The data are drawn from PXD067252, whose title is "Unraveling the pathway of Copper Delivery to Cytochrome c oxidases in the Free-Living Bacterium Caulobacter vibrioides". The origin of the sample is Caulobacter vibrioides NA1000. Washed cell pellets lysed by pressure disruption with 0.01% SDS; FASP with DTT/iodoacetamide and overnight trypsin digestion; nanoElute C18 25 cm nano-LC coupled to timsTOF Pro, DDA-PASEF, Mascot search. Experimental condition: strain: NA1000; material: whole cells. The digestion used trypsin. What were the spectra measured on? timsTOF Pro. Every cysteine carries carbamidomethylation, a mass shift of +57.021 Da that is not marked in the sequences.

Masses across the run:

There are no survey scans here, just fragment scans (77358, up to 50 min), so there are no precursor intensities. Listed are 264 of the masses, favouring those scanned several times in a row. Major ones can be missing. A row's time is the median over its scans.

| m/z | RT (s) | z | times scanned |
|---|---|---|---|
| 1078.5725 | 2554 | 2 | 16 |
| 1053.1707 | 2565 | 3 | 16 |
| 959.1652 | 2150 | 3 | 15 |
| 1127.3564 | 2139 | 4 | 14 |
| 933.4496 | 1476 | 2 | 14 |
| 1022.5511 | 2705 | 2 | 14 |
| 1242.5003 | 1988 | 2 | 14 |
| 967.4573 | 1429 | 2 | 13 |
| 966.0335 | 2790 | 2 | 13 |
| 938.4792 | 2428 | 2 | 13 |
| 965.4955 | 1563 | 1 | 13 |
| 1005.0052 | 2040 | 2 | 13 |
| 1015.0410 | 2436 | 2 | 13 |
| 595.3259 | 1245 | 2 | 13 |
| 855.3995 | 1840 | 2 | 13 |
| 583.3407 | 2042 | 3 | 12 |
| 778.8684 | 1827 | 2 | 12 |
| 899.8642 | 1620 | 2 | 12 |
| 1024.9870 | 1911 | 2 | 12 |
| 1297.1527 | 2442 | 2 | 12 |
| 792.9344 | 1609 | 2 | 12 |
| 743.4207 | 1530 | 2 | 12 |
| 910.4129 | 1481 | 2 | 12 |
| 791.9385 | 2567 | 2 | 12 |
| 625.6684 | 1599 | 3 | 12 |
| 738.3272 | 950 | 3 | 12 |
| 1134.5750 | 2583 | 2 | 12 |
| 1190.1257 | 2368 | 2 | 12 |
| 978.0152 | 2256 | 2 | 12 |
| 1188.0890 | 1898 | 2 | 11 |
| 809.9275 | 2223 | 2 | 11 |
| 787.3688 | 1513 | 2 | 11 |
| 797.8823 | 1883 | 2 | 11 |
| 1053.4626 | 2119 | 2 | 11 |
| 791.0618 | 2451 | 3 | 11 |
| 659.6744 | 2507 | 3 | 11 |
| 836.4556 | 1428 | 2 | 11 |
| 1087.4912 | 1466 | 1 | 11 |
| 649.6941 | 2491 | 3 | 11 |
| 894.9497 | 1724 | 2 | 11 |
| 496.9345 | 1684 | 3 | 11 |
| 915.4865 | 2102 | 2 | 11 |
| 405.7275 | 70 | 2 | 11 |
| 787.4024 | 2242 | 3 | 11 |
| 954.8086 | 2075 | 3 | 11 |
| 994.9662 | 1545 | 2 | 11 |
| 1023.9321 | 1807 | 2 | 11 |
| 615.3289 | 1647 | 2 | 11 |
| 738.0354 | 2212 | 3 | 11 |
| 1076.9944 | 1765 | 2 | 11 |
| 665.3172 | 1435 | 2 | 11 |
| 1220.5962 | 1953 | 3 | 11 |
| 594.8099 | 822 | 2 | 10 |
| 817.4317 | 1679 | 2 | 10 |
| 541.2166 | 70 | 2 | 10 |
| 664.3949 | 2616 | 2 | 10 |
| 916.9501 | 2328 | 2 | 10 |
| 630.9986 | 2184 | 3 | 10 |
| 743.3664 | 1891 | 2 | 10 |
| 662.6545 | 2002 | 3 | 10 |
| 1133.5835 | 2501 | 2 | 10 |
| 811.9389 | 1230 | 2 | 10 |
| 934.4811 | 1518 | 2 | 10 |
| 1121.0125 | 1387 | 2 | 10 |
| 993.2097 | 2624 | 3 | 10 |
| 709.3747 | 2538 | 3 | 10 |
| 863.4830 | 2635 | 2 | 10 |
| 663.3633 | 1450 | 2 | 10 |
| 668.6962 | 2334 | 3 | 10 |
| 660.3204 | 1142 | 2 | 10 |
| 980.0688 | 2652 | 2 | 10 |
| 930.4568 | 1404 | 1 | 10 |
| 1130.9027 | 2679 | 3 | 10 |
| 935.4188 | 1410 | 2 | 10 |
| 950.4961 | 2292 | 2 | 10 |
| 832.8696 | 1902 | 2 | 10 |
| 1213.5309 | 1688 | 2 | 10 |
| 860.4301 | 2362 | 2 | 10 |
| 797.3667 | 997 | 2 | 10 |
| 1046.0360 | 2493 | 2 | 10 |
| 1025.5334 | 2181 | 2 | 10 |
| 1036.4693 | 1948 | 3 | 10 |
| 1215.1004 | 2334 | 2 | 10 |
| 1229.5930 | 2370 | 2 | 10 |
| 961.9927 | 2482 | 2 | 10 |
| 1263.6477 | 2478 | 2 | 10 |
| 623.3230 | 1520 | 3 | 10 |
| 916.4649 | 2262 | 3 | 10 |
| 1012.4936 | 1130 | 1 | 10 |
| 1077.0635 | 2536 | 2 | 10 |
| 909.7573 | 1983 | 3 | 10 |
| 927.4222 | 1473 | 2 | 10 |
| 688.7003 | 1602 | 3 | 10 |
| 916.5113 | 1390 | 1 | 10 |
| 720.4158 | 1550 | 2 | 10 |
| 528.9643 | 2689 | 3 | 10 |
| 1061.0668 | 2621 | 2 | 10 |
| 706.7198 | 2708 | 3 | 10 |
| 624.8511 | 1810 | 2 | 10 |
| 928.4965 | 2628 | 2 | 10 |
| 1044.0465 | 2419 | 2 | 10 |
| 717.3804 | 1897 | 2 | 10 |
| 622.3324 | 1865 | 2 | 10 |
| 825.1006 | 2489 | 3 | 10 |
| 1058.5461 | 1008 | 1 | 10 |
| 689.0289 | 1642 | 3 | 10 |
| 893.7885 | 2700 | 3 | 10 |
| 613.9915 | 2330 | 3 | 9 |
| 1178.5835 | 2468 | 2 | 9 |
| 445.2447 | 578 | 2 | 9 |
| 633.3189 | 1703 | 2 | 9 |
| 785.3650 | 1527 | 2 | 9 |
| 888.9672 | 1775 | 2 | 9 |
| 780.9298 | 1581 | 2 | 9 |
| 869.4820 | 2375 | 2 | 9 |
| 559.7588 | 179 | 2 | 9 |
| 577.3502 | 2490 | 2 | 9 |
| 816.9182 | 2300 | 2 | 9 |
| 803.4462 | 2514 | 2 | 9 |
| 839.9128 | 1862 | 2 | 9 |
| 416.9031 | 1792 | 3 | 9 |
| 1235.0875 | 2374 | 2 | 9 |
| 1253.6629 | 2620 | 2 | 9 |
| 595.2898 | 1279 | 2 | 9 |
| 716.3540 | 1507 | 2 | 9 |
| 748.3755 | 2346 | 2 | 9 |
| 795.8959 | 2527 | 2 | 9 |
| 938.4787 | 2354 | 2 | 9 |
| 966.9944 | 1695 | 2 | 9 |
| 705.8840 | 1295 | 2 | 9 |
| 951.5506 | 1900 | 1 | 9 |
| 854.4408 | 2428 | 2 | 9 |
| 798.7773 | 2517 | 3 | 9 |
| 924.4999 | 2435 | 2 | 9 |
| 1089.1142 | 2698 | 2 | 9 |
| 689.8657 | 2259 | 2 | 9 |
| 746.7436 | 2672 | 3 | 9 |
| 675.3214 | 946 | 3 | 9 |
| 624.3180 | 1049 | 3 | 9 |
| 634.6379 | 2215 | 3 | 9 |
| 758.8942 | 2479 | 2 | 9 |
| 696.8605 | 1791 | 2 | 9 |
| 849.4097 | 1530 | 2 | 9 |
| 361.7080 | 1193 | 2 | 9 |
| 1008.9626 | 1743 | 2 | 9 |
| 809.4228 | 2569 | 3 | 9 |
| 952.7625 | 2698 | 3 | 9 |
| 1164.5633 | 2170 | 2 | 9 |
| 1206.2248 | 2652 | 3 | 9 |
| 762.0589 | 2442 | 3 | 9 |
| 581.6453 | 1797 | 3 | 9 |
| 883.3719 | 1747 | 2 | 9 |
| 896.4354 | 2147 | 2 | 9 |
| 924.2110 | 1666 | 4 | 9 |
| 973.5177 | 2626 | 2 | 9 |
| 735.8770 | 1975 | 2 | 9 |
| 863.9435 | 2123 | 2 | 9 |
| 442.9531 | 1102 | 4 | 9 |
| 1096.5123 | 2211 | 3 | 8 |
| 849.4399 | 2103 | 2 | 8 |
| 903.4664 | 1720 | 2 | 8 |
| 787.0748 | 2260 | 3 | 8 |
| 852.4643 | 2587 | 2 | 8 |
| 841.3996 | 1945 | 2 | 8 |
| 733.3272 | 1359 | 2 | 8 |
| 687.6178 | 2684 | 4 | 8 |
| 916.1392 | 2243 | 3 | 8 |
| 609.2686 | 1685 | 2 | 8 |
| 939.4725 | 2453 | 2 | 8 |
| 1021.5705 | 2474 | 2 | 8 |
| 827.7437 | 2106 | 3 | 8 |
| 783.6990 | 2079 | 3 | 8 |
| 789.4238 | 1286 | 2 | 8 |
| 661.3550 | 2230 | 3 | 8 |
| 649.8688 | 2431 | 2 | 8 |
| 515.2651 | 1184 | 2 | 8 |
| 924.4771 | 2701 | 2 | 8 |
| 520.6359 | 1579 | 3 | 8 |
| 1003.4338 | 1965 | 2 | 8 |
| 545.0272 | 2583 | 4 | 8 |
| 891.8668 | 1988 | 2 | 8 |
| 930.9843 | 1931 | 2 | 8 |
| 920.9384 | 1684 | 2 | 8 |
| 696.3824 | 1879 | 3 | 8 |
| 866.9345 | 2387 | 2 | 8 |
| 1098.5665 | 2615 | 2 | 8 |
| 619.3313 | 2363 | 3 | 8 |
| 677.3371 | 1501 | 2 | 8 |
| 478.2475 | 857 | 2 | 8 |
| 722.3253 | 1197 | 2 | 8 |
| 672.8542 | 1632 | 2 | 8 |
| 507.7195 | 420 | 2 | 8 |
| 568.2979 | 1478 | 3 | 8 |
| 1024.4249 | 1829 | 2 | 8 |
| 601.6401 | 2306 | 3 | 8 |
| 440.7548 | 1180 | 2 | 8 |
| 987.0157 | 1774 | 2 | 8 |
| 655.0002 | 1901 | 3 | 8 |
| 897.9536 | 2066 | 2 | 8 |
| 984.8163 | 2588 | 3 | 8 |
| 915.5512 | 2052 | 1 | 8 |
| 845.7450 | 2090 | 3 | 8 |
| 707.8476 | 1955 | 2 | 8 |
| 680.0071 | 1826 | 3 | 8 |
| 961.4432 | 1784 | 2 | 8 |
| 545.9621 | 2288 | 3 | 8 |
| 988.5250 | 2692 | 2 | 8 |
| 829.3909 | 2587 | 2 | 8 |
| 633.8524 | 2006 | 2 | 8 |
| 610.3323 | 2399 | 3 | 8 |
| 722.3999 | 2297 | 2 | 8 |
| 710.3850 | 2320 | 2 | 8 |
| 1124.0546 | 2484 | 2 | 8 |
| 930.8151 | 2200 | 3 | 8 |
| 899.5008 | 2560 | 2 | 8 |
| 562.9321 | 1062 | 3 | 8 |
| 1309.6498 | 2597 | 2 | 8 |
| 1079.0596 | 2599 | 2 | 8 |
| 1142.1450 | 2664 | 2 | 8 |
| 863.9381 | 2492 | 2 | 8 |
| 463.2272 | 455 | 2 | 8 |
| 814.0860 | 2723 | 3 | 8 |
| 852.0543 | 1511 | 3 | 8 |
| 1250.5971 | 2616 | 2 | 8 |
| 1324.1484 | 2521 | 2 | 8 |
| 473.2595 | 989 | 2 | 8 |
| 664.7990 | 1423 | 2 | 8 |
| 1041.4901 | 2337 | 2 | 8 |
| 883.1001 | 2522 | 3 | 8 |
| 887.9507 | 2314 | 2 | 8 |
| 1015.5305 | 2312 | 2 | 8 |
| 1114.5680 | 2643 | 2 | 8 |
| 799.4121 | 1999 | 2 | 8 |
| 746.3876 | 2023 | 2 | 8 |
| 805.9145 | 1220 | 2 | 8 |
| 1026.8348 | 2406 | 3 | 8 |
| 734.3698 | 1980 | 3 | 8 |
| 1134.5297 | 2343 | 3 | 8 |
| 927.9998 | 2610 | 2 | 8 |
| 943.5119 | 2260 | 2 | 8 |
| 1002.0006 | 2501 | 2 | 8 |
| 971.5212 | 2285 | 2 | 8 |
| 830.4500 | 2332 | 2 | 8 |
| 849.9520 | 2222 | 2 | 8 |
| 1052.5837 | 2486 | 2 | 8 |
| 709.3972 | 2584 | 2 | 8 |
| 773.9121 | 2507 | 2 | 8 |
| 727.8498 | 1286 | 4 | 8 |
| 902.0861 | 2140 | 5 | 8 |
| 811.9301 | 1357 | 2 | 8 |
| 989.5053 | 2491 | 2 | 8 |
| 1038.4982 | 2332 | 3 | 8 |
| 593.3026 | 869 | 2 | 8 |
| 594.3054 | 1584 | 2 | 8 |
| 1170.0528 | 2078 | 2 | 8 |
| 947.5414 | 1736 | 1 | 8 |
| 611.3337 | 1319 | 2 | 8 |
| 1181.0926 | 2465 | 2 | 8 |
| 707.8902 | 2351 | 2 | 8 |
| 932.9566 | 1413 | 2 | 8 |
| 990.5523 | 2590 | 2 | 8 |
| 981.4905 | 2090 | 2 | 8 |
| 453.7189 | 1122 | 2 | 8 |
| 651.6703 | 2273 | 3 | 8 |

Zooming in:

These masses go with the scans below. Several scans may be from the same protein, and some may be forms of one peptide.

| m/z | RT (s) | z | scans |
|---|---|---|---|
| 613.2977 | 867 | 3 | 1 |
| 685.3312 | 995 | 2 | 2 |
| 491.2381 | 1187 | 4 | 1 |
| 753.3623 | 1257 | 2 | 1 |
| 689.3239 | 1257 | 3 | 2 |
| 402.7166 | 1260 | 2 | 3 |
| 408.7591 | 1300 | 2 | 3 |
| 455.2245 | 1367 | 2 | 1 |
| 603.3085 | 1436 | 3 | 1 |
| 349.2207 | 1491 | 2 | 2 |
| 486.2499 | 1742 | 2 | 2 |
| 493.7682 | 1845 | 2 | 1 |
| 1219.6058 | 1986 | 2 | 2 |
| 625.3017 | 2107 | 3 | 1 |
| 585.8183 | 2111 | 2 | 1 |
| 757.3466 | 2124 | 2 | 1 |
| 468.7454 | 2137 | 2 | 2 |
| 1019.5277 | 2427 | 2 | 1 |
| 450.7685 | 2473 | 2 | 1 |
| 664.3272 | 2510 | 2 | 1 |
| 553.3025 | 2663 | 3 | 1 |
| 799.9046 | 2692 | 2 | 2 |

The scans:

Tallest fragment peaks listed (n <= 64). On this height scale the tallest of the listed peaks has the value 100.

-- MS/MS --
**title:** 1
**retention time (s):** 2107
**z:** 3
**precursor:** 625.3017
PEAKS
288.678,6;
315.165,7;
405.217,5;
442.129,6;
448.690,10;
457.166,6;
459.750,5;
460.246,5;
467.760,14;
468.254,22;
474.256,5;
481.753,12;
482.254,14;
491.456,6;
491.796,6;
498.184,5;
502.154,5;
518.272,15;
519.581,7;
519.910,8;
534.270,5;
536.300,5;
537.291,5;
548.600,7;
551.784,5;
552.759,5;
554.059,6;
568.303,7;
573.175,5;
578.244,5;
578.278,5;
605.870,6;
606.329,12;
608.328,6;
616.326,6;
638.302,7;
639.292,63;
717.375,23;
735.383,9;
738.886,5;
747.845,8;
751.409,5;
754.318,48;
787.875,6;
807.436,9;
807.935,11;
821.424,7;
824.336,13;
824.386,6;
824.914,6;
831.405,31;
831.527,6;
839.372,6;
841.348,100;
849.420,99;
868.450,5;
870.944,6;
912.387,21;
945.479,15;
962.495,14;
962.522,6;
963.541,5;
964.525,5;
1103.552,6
First choice: EGLVHAGANLASDGEMFR 90%
Fragment ions: 639.292 (y5), 754.318 (y6), 841.348 (y7), 912.387 (y8), 787.875 (y15(2+)), 735.383 (b8), 849.420 (b9), 962.495 (b10), 481.753 (b10(2+)), 824.336 (y7-17), 518.272 (b5-18), 717.375 (b8-18), 831.405 (b9-18), 945.479 (b10-17), 1103.552 (b12-17), 551.784 (b12-18(2+)), 638.302 (b14-17(2+)), 821.424 (a9), 482.254 (b10(2+) 13C)

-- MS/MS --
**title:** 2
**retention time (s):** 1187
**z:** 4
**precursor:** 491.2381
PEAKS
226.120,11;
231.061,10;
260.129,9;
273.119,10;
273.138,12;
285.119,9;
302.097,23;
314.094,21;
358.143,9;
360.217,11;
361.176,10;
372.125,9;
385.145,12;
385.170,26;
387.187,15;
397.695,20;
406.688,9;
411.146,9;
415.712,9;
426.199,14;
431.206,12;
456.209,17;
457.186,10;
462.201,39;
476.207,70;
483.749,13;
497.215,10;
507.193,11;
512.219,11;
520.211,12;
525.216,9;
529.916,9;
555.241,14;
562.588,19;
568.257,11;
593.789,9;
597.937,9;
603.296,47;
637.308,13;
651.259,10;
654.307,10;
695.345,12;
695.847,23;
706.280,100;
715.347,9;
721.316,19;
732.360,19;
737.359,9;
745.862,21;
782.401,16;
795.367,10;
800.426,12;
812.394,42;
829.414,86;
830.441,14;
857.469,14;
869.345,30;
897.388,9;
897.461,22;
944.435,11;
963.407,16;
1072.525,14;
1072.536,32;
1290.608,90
First choice: AVADDTVSMKDPQKDADR 99%
Fragment ions: 361.176 (y3), 476.207 (y4), 732.360 (y6), 829.414 (y7), 944.435 (y8), 1072.536 (y9), 1290.608 (y11), 695.345 (y12(2+)), 745.862 (y13(2+)), 597.937 (y16(3+)), 273.119 (y2-17), 715.347 (y6-17), 812.394 (y7-17), 406.688 (y7-17(2+)), 593.789 (y10-17(2+)), 737.359 (y13-17(2+)), 555.241 (b6-18), 654.307 (b7-18), 302.097 (int(ADD)), 462.201 (int(SMKD))

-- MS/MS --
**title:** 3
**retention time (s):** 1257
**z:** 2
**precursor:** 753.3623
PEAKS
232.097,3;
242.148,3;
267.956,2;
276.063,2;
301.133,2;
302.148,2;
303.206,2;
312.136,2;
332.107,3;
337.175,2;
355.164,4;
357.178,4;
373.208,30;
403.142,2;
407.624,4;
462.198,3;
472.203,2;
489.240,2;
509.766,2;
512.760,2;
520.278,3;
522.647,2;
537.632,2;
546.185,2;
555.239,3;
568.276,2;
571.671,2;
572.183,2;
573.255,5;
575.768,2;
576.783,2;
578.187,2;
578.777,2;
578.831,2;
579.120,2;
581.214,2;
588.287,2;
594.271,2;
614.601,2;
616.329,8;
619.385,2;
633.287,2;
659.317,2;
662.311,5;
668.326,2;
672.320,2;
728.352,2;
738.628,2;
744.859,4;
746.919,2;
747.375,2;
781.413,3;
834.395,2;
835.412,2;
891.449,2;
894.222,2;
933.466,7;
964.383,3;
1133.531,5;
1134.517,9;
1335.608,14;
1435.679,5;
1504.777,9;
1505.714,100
Relative to scan 2, this peptide measures about 456.21 Da lighter. Shifted by that mass: scan 2's y7 to 373.208 (y3 here), y9 to 616.329 (y5 here), y11 to 834.395 (y7 here).
First choice: AVADDTVSMKDPQ(deam)K 60%
Fragment ions: 373.208 (y3), 616.329 (y5), 747.375 (y6), 834.395 (y7), 933.466 (y8), 1335.608 (y12), 242.148 (b3), 357.178 (b4), 472.203 (b5), 573.255 (b6), 672.320 (b7), 1133.531 (b11), 555.239 (b6-18), 744.859 (precursor-17(2+)), 1505.714 (precursor), 332.107 (int(DDT)), 462.198 (int(SMKD))

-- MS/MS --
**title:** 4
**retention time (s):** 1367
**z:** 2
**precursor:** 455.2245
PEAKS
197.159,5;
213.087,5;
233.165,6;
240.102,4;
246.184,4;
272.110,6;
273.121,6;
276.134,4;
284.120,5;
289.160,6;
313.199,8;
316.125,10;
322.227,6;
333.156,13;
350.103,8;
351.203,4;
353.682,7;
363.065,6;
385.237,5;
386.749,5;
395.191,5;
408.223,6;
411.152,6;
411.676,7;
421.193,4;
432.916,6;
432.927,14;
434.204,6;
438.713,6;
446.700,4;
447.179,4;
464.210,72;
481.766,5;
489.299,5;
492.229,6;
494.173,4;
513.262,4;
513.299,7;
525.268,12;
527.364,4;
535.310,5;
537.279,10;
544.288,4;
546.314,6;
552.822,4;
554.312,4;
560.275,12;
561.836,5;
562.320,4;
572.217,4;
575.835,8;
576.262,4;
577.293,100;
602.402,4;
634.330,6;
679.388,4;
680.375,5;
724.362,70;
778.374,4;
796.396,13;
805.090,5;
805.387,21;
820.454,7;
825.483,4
First choice: NAFLSSDR 90%
Fragment ions: 464.210 (y4), 577.293 (y5), 724.362 (y6), 333.156 (b3), 273.121 (y2-17), 447.179 (y4-17), 560.275 (y5-17), 353.682 (y6-18(2+)), 778.374 (y7-17), 316.125 (b3-17)

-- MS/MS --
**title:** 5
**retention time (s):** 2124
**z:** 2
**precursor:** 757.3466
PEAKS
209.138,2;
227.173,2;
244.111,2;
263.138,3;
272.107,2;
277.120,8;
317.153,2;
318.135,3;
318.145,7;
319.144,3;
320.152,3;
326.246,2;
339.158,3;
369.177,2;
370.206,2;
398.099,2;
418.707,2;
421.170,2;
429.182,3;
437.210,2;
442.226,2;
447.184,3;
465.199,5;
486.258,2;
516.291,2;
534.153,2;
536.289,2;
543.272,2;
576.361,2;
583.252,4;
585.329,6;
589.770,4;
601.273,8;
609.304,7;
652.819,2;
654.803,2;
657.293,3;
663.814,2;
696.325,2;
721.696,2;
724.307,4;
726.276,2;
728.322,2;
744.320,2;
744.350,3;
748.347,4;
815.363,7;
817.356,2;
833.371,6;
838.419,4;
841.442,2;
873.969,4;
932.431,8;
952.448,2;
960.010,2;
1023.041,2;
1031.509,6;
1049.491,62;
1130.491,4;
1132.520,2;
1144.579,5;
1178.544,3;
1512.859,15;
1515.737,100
First choice: STFEPDLDAYAER 90%
Fragment ions: 609.304 (y5), 952.448 (y8), 1049.491 (y9), 1178.544 (y10), 589.770 (y10(2+)), 465.199 (b4), 654.803 (y11-17(2+)), 318.145 (b3-18), 447.184 (b4-18), 748.347 (precursor-18(2+))

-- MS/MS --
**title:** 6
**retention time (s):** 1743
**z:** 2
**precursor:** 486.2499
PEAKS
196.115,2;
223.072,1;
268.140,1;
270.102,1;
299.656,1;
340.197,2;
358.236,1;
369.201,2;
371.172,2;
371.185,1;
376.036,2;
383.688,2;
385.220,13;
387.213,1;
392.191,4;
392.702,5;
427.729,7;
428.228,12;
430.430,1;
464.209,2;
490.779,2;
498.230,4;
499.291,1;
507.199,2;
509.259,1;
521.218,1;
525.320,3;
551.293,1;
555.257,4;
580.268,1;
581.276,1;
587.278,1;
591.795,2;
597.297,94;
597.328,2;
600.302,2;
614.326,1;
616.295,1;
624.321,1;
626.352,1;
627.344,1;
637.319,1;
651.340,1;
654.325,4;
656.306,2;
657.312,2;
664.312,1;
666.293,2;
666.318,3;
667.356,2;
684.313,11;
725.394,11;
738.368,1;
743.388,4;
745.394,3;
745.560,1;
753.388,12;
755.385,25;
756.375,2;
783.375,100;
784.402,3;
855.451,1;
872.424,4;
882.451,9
First choice: VERPDWVA 99%
Fragment ions: 587.278 (y5), 743.388 (y6), 872.424 (y7), 385.220 (b3), 597.297 (b5), 783.375 (b6), 392.191 (b6(2+)), 882.451 (b7), 580.268 (b5-17), 755.385 (a6), 498.230 (int(ERPD))

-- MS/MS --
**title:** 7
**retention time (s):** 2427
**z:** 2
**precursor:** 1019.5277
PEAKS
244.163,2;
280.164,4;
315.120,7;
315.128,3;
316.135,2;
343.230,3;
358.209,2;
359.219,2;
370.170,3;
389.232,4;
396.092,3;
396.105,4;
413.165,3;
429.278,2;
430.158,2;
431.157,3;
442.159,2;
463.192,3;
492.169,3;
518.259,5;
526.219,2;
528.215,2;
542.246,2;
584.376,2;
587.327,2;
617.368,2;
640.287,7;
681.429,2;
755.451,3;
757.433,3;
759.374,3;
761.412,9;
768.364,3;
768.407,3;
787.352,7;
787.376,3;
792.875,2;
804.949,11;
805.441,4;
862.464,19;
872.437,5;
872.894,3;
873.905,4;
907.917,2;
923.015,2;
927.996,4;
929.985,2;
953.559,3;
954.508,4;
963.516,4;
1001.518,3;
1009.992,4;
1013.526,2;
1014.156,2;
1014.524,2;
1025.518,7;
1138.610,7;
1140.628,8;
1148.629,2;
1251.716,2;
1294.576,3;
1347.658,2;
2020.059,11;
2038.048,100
First choice: NAEDPLFILYTSGSTGKPK 99%
Fragment ions: 244.163 (y2), 429.278 (y4), 617.368 (y6), 761.412 (y8), 862.464 (y9), 1025.518 (y10), 1138.610 (y11), 1251.716 (y12), 804.949 (y15(2+)), 315.128 (b3), 430.158 (b4), 640.287 (b6), 787.352 (b7), 1013.526 (b9), 1347.658 (b12-17), 2038.048 (precursor), 358.209 (int(PLF)), 413.165 (int(AEDP)), 584.376 (int(PLFIL)), 1014.524 (b9 13C)

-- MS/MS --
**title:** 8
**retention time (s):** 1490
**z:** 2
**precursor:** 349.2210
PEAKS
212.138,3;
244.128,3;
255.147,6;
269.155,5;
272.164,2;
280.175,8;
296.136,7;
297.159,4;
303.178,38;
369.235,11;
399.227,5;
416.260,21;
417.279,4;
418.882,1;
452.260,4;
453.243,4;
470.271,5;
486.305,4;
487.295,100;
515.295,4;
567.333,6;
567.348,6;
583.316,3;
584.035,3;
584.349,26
First choice: LPALGAR 99%
Fragment ions: 303.178 (y3), 416.260 (y4), 487.295 (y5), 584.349 (y6), 399.227 (y4-17), 470.271 (y5-17), 567.333 (y6-17)

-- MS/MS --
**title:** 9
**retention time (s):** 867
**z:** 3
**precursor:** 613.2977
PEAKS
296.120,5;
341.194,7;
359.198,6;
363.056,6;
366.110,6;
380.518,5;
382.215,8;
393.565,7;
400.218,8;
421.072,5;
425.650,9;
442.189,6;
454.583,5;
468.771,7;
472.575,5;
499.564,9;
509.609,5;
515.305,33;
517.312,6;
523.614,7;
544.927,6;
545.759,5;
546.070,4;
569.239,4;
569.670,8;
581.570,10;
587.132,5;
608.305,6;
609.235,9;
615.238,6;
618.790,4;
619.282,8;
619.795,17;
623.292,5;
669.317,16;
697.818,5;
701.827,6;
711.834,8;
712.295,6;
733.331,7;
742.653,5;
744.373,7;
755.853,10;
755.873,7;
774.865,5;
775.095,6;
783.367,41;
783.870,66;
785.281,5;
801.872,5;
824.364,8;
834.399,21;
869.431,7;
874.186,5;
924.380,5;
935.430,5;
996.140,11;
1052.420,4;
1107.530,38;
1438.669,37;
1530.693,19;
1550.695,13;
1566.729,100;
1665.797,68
First choice: TAVGATTEPEHGGDPSRR 90%
Fragment ions: 515.305 (y4), 744.373 (y7), 1107.530 (y10), 618.790 (y11(2+)), 669.317 (y12(2+)), 1438.669 (y13), 1566.729 (y15), 783.870 (y15(2+)), 1665.797 (y16), 400.218 (b5), 545.759 (y10-17(2+)), 774.865 (y15-18(2+)), 341.194 (int(PSR))

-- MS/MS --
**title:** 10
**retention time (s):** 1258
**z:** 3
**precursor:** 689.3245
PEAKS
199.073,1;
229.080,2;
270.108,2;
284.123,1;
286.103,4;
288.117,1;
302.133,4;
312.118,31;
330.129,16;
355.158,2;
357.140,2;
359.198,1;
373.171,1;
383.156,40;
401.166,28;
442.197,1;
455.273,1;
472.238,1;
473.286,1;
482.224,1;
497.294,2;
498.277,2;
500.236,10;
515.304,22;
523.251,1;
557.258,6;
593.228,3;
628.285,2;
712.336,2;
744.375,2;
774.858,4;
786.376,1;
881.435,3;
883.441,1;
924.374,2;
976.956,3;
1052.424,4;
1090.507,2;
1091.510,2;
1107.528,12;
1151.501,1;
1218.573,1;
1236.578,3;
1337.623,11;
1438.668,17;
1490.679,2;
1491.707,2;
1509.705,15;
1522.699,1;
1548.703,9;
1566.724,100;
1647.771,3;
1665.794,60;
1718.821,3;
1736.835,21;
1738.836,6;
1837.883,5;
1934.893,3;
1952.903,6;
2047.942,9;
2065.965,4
Relative to scan 9, the neutral mass is about 228.08 Da heavier. The peaks in common include scan 9's y4, y7, y10, y13, y15 and y16.
First choice: (ac)-ADTAVGATTEPEHGGDPSRR 99%
Fragment ions: 515.304 (y4), 744.375 (y7), 881.435 (y8), 1107.528 (y10), 1236.578 (y11), 1337.623 (y12), 1438.668 (y13), 1509.705 (y14), 1566.724 (y15), 1665.794 (y16), 1736.835 (y17), 1837.883 (y18), 1952.903 (y19), 976.956 (y19(2+)), 229.080 (b2), 330.129 (b3), 401.166 (b4), 500.236 (b5), 557.258 (b6), 497.294 (y4-18), 498.277 (y4-17), 1090.507 (y10-17), 1218.573 (y11-18), 1491.707 (y14-18), 1548.703 (y15-18), 774.858 (y15-18(2+)), 1647.771 (y16-18), 1718.821 (y17-18), 1934.893 (y19-18), 312.118 (b3-18), 383.156 (b4-18), 482.224 (b5-18), 302.133 (a3), 373.171 (a4), 472.238 (a5), 2065.965 (precursor), 270.108 (int(GDP)), 288.117 (int(DTA)), 357.140 (int(GDPS)), 593.228 (int(PEHGGD)), 1091.510 (y10-17 13C)

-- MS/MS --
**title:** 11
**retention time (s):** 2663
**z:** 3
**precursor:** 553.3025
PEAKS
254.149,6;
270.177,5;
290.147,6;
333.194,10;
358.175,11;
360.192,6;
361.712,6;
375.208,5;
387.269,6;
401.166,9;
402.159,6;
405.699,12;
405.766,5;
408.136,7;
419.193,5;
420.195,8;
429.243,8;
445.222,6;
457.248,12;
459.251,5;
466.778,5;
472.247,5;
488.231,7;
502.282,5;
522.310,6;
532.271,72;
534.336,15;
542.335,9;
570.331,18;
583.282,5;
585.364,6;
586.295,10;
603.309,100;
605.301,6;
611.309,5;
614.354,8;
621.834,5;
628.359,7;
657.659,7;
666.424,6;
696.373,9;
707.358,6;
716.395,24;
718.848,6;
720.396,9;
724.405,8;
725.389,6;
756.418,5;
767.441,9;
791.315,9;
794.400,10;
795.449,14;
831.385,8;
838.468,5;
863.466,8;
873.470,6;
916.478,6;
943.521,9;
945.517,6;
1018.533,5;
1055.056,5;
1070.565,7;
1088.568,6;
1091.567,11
First choice: LPPYVPGAFIAIEDR 99%
Fragment ions: 290.147 (y2), 419.193 (y3), 532.271 (y4), 603.309 (y5), 716.395 (y6), 863.466 (y7), 1088.568 (y10), 570.331 (b5), 724.405 (b7), 795.449 (b8), 402.159 (y3-17), 916.478 (y8-18), 1070.565 (y10-18), 542.335 (a5), 254.149 (int(VPG)), 358.175 (int(PPY)), 360.192 (int(PYV)), 457.248 (int(PPYV))

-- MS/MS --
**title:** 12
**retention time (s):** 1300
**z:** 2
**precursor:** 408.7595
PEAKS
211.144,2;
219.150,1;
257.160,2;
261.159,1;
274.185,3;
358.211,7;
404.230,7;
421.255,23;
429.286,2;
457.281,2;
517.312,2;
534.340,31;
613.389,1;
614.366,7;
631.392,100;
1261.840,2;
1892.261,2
First choice: GKPLFVR 99%
Fragment ions: 274.185 (y2), 421.255 (y3), 534.340 (y4), 631.392 (y5), 257.160 (y2-17), 404.230 (y3-17), 517.312 (y4-17), 614.366 (y5-17), 211.144 (int(PL)), 261.159 (int(LF)), 358.211 (int(PLF)), 457.281 (int(PLFV))

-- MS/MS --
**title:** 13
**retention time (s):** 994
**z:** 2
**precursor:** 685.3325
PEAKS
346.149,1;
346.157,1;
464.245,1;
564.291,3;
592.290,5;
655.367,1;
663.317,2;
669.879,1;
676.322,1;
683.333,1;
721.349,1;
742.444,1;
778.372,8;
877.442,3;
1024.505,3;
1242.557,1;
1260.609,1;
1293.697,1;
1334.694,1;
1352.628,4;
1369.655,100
First choice: KGCFVGQETTSR 90%
Fragment ions: 464.245 (y4), 721.349 (y6), 778.372 (y7), 877.442 (y8), 1024.505 (y9), 346.157 (b3), 592.290 (b5), 676.322 (precursor-18(2+)), 1369.655 (precursor)

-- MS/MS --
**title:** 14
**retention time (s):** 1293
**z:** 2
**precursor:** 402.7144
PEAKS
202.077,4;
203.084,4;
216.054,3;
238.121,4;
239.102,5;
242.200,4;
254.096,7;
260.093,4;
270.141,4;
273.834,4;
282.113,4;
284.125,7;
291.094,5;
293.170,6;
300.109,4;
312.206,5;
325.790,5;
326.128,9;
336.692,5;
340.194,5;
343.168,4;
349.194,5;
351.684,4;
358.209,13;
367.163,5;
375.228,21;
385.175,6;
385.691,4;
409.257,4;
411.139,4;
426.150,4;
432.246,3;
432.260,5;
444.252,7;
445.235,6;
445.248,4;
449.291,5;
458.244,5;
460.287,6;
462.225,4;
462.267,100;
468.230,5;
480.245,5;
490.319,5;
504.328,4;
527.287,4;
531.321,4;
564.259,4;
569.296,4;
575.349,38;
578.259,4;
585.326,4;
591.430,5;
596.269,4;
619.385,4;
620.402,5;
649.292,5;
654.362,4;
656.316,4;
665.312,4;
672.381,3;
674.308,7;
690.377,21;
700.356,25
First choice: NDLSSLR 95%
Fragment ions: 375.228 (y3), 462.267 (y4), 575.349 (y5), 690.377 (y6), 358.209 (y3-17), 444.252 (y4-18), 445.235 (y4-17), 336.692 (y6-18(2+))

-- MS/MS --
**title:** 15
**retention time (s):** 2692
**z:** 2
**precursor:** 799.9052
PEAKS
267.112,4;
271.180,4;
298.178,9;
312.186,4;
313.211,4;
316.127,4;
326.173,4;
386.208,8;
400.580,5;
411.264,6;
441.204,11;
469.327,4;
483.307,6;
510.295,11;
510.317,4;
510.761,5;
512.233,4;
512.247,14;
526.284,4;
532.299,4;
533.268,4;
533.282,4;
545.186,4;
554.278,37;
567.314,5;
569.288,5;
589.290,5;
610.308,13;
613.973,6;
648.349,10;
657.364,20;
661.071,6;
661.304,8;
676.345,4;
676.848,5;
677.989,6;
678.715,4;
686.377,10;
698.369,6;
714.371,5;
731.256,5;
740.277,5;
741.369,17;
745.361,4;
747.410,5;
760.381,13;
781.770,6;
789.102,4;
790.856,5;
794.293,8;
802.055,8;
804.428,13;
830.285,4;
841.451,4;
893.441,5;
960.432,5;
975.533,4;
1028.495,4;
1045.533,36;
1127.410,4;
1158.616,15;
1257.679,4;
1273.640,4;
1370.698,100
First choice: IDPDIWVVEIEDR 99%
Fragment ions: 661.304 (y5), 760.381 (y6), 1045.533 (y8), 1158.616 (y9), 1273.640 (y10), 1370.698 (y11), 326.173 (b3), 441.204 (b4), 554.278 (b5), 841.451 (y7-18), 1028.495 (y8-17), 676.848 (y11-18(2+)), 298.178 (a3), 526.284 (a5), 512.247 (int(PDIW))

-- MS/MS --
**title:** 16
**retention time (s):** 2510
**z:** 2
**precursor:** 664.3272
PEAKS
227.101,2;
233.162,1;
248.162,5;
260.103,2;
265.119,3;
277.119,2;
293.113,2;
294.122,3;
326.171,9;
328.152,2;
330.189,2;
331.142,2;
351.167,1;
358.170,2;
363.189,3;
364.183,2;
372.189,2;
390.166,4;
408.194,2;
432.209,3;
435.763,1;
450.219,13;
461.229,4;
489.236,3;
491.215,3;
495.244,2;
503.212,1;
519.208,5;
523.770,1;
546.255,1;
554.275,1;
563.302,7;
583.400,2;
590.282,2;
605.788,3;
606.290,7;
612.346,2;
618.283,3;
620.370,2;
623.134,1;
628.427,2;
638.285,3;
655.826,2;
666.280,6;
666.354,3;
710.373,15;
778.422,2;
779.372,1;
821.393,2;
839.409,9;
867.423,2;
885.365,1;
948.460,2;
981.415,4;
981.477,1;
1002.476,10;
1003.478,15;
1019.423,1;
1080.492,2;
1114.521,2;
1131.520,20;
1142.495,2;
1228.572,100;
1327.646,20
First choice: VPEYEFLSDTK 99%
Fragment ions: 248.162 (y2), 363.189 (y3), 450.219 (y4), 563.302 (y5), 710.373 (y6), 839.409 (y7), 1002.476 (y8), 1131.520 (y9), 1228.572 (y10), 326.171 (b3), 489.236 (b4), 618.283 (b5), 1080.492 (b9), 432.209 (y4-18), 821.393 (y7-18), 605.788 (y10-18(2+)), 590.282 (a5), 1327.646 (precursor), 227.101 (int(PE)), 265.119 (int(EY-28)), 277.119 (int(EF)), 293.113 (int(EY)), 390.166 (int(PEY)), 519.208 (int(PEYE)), 666.280 (int(PEYEF))

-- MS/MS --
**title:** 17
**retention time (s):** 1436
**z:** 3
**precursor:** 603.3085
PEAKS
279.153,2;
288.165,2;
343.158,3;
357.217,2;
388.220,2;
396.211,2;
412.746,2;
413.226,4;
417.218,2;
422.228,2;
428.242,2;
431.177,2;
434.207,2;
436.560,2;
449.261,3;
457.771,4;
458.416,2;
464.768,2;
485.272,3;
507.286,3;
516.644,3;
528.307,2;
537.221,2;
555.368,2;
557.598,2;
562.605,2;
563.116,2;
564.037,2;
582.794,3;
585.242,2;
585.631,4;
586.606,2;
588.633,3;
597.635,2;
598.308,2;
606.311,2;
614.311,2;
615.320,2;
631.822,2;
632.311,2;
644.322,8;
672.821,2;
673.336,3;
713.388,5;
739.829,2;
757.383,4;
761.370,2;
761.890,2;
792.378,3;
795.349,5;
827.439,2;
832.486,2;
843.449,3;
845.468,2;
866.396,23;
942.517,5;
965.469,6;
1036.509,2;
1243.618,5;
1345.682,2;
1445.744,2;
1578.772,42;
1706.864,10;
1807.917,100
First choice: TKGEIDKAVADDTVSMK 99%
Fragment ions: 795.349 (y7), 866.396 (y8), 965.469 (y9), 1036.509 (y10), 582.794 (y11(2+)), 761.370 (y14(2+)), 1578.772 (y15), 1706.864 (y16), 644.322 (b6), 843.449 (b8), 422.228 (b8(2+)), 942.517 (b9), 507.286 (b10(2+)), 1243.618 (b12), 413.226 (b8-18(2+)), 757.383 (b15-17(2+)), 597.635 (precursor-17(3+)), 1807.917 (precursor), 431.177 (int(DDTV))

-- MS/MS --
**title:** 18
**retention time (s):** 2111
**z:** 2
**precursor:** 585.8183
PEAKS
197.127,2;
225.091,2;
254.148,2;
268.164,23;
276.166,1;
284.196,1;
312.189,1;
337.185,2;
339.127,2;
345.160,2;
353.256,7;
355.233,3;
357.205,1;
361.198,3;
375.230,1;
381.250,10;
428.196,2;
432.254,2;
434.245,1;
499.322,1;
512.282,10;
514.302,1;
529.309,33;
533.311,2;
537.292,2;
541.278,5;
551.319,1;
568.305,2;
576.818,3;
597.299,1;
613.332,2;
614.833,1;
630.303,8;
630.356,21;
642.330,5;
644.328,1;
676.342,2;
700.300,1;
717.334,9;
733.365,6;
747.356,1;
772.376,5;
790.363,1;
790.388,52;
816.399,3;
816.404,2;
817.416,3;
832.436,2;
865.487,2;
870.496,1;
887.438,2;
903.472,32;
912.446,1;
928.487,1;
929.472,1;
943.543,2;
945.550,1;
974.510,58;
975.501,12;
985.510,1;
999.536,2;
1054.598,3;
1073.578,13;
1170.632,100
First choice: AVIAVSGPDWR 90%
Fragment ions: 361.198 (y2), 630.303 (y5), 717.334 (y6), 816.399 (y7), 887.438 (y8), 284.196 (b3), 355.233 (b4), 700.300 (y6-17), 576.818 (precursor-18(2+)), 1170.632 (precursor)

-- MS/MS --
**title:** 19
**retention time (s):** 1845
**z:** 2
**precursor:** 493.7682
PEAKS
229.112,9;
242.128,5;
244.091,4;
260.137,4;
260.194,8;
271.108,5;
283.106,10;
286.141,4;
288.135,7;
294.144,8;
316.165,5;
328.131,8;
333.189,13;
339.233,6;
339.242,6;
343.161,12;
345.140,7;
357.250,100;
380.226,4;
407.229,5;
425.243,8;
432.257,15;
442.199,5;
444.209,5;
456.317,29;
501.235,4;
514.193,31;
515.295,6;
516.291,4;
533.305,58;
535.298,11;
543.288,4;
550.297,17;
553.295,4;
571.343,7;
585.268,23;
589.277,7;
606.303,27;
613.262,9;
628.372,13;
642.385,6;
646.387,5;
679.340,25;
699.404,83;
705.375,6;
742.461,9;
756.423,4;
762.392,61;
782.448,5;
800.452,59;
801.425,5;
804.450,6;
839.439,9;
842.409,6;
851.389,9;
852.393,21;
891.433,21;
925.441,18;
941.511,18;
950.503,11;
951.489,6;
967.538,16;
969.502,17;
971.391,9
First choice: WTGADVPLK 99%
Fragment ions: 260.194 (y2), 357.250 (y3), 456.317 (y4), 571.343 (y5), 642.385 (y6), 699.404 (y7), 800.452 (y8), 288.135 (b2), 339.242 (y3-18), 782.448 (y8-18), 260.137 (a2), 244.091 (int(GAD)), 286.141 (int(ADV)), 343.161 (int(GADV)), 345.140 (int(TGAD)), 425.243 (int(DVPL))

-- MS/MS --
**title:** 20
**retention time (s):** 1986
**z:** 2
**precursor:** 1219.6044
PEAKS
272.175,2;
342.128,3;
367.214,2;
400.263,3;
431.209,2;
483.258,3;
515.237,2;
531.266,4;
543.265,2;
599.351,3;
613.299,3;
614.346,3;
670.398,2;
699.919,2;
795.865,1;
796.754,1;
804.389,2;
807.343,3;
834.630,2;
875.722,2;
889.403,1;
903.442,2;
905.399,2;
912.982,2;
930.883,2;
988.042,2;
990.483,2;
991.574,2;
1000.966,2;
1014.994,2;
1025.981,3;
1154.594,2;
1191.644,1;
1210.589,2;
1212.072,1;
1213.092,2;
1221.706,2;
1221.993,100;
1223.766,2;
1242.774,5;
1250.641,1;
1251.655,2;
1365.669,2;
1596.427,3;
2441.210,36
First choice: AQTVMTEAAGLDPAAPEDAAQKPR 90%
Fragment ions: 272.175 (y2), 400.263 (y3), 599.351 (y5), 670.398 (y6), 1250.641 (y12), 1365.669 (y13), 531.266 (b5), 903.442 (b9), 1210.589 (precursor-18(2+)), 1251.655 (y12 13C)

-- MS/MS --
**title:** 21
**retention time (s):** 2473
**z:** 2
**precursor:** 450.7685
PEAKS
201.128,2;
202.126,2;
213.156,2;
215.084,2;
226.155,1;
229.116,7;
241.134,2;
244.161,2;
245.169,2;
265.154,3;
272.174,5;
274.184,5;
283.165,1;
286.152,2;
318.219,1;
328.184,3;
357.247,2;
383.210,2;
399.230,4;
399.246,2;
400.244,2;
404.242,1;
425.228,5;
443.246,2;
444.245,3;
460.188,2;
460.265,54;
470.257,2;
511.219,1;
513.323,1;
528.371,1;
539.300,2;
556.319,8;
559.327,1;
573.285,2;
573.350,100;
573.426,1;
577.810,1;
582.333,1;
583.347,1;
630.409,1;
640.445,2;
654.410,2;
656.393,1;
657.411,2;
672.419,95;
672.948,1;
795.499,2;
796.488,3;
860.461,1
First choice: DLVLWVR 98%
Fragment ions: 274.184 (y2), 460.265 (y3), 573.350 (y4), 672.419 (y5), 229.116 (b2), 328.184 (b3), 443.246 (y3-17), 556.319 (y4-17), 286.152 (int(WV))

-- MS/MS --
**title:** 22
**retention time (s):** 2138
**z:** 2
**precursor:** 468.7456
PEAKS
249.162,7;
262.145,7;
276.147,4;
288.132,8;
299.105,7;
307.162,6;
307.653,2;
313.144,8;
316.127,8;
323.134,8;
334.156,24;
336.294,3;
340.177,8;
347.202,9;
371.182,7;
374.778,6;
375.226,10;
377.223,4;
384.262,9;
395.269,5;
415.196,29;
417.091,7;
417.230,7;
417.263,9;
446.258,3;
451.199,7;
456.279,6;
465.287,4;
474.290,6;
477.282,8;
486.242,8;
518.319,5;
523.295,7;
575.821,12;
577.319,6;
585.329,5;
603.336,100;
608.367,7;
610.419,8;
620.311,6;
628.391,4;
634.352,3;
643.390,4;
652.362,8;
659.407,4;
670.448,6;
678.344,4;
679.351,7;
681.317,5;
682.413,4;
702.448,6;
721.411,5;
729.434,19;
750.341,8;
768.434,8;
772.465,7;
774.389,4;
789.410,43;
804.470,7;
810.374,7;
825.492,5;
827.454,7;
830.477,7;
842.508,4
First choice: FWEVIDK 95%
Fragment ions: 375.226 (y3), 474.290 (y4), 603.336 (y5), 789.410 (y6), 334.156 (b2), 456.279 (y4-18), 585.329 (y5-18), 415.196 (int(WEV))

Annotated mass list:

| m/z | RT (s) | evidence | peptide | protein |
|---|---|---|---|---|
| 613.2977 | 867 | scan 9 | TAVGATTEPEHGGDPSRR | Ubiquinol-cytochrome c reductase iron-sulfur subunit (A0A0H3C5K1) |
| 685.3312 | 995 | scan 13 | KGCFVGQETTSR | Aminomethyltransferase family protein (A0A0H3C3H4) |
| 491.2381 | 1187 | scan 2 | AVADDTVSMKDPQKDADR | Ubiquinol-cytochrome c reductase iron-sulfur subunit (A0A0H3C5K1) |
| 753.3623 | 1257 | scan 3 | AVADDTVSMKDPQ(deam)K (uncertain) | Ubiquinol-cytochrome c reductase iron-sulfur subunit (A0A0H3C5K1), if the peptide is right |
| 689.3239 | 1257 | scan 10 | (ac)-ADTAVGATTEPEHGGDPSRR | Ubiquinol-cytochrome c reductase iron-sulfur subunit (A0A0H3C5K1) |
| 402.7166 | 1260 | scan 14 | NDLSSLR | acsA |
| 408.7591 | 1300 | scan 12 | GKPLFVR | Ubiquinol-cytochrome c reductase iron-sulfur subunit (A0A0H3C5K1) |
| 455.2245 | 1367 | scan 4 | NAFLSSDR | pbp1A |
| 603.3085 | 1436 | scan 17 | TKGEIDKAVADDTVSMK | Ubiquinol-cytochrome c reductase iron-sulfur subunit (A0A0H3C5K1) |
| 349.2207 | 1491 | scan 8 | LPALGAR | Aminomethyltransferase family protein (A0A0H3C3H4) |
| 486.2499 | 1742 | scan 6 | VERPDWVA | Aminomethyltransferase family protein (A0A0H3C3H4) |
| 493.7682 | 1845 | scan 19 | WTGADVPLK | acsA |
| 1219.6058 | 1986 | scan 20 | AQTVMTEAAGLDPAAPEDAAQKPR | pbp1A |
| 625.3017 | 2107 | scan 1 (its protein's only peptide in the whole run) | EGLVHAGANLASDGEMFR | 4-hydroxybenzoate 3-monooxygenase (A0A0H3CAS6) (rests on one peptide) |
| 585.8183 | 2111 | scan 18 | AVIAVSGPDWR | Aminomethyltransferase family protein (A0A0H3C3H4) |
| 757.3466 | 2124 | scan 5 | STFEPDLDAYAER | DUF1491 domain-containing protein (A0A0H3C766) |
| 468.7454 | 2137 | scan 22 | FWEVIDK | acsA |
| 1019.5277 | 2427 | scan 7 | NAEDPLFILYTSGSTGKPK | acsA |
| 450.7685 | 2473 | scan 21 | DLVLWVR | acsA |
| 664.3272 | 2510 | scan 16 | VPEYEFLSDTK | Ubiquinol-cytochrome c reductase iron-sulfur subunit (A0A0H3C5K1) |
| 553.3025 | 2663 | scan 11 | LPPYVPGAFIAIEDR | pbp1A |
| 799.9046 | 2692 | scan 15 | IDPDIWVVEIEDR | DUF1491 domain-containing protein (A0A0H3C766) |

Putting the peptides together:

- Scans 2, 9, 10, 12, 16 and 17: 6 peptides of Ubiquinol-cytochrome c reductase iron-sulfur subunit (CCNA_00505, A0A0H3C5K1). These scans cover residues 2-21, 78-84, 87-111 and 169-179 of its 183 residues. Scan 3 may belong here too.
- Scans 4, 11 and 20: 3 peptides of Multimodular transpeptidase-transglycosylase PBP 1A (pbp1A, A0A0H3C701). These scans cover residues 27-50, 240-254 and 294-301 of its 794 residues.
- Scans 5 and 15: 2 peptides of DUF1491 domain-containing protein (CCNA_01118, A0A0H3C766). These scans cover residues 69-81 and 85-97 of its 109 residues.
- Scans 6, 8, 13 and 18: 4 peptides of Aminomethyltransferase family protein (CCNA_00389, A0A0H3C3H4). These scans cover residues 13-23, 120-126, 177-188 and 256-263 of its 263 residues.
- Scans 7, 14, 19, 21 and 22: 5 peptides of Acetyl-coenzyme A synthetase (acsA, Q9A2I0). These scans cover residues 221-229, 253-271, 341-347, 374-380 and 577-583 of its 647 residues.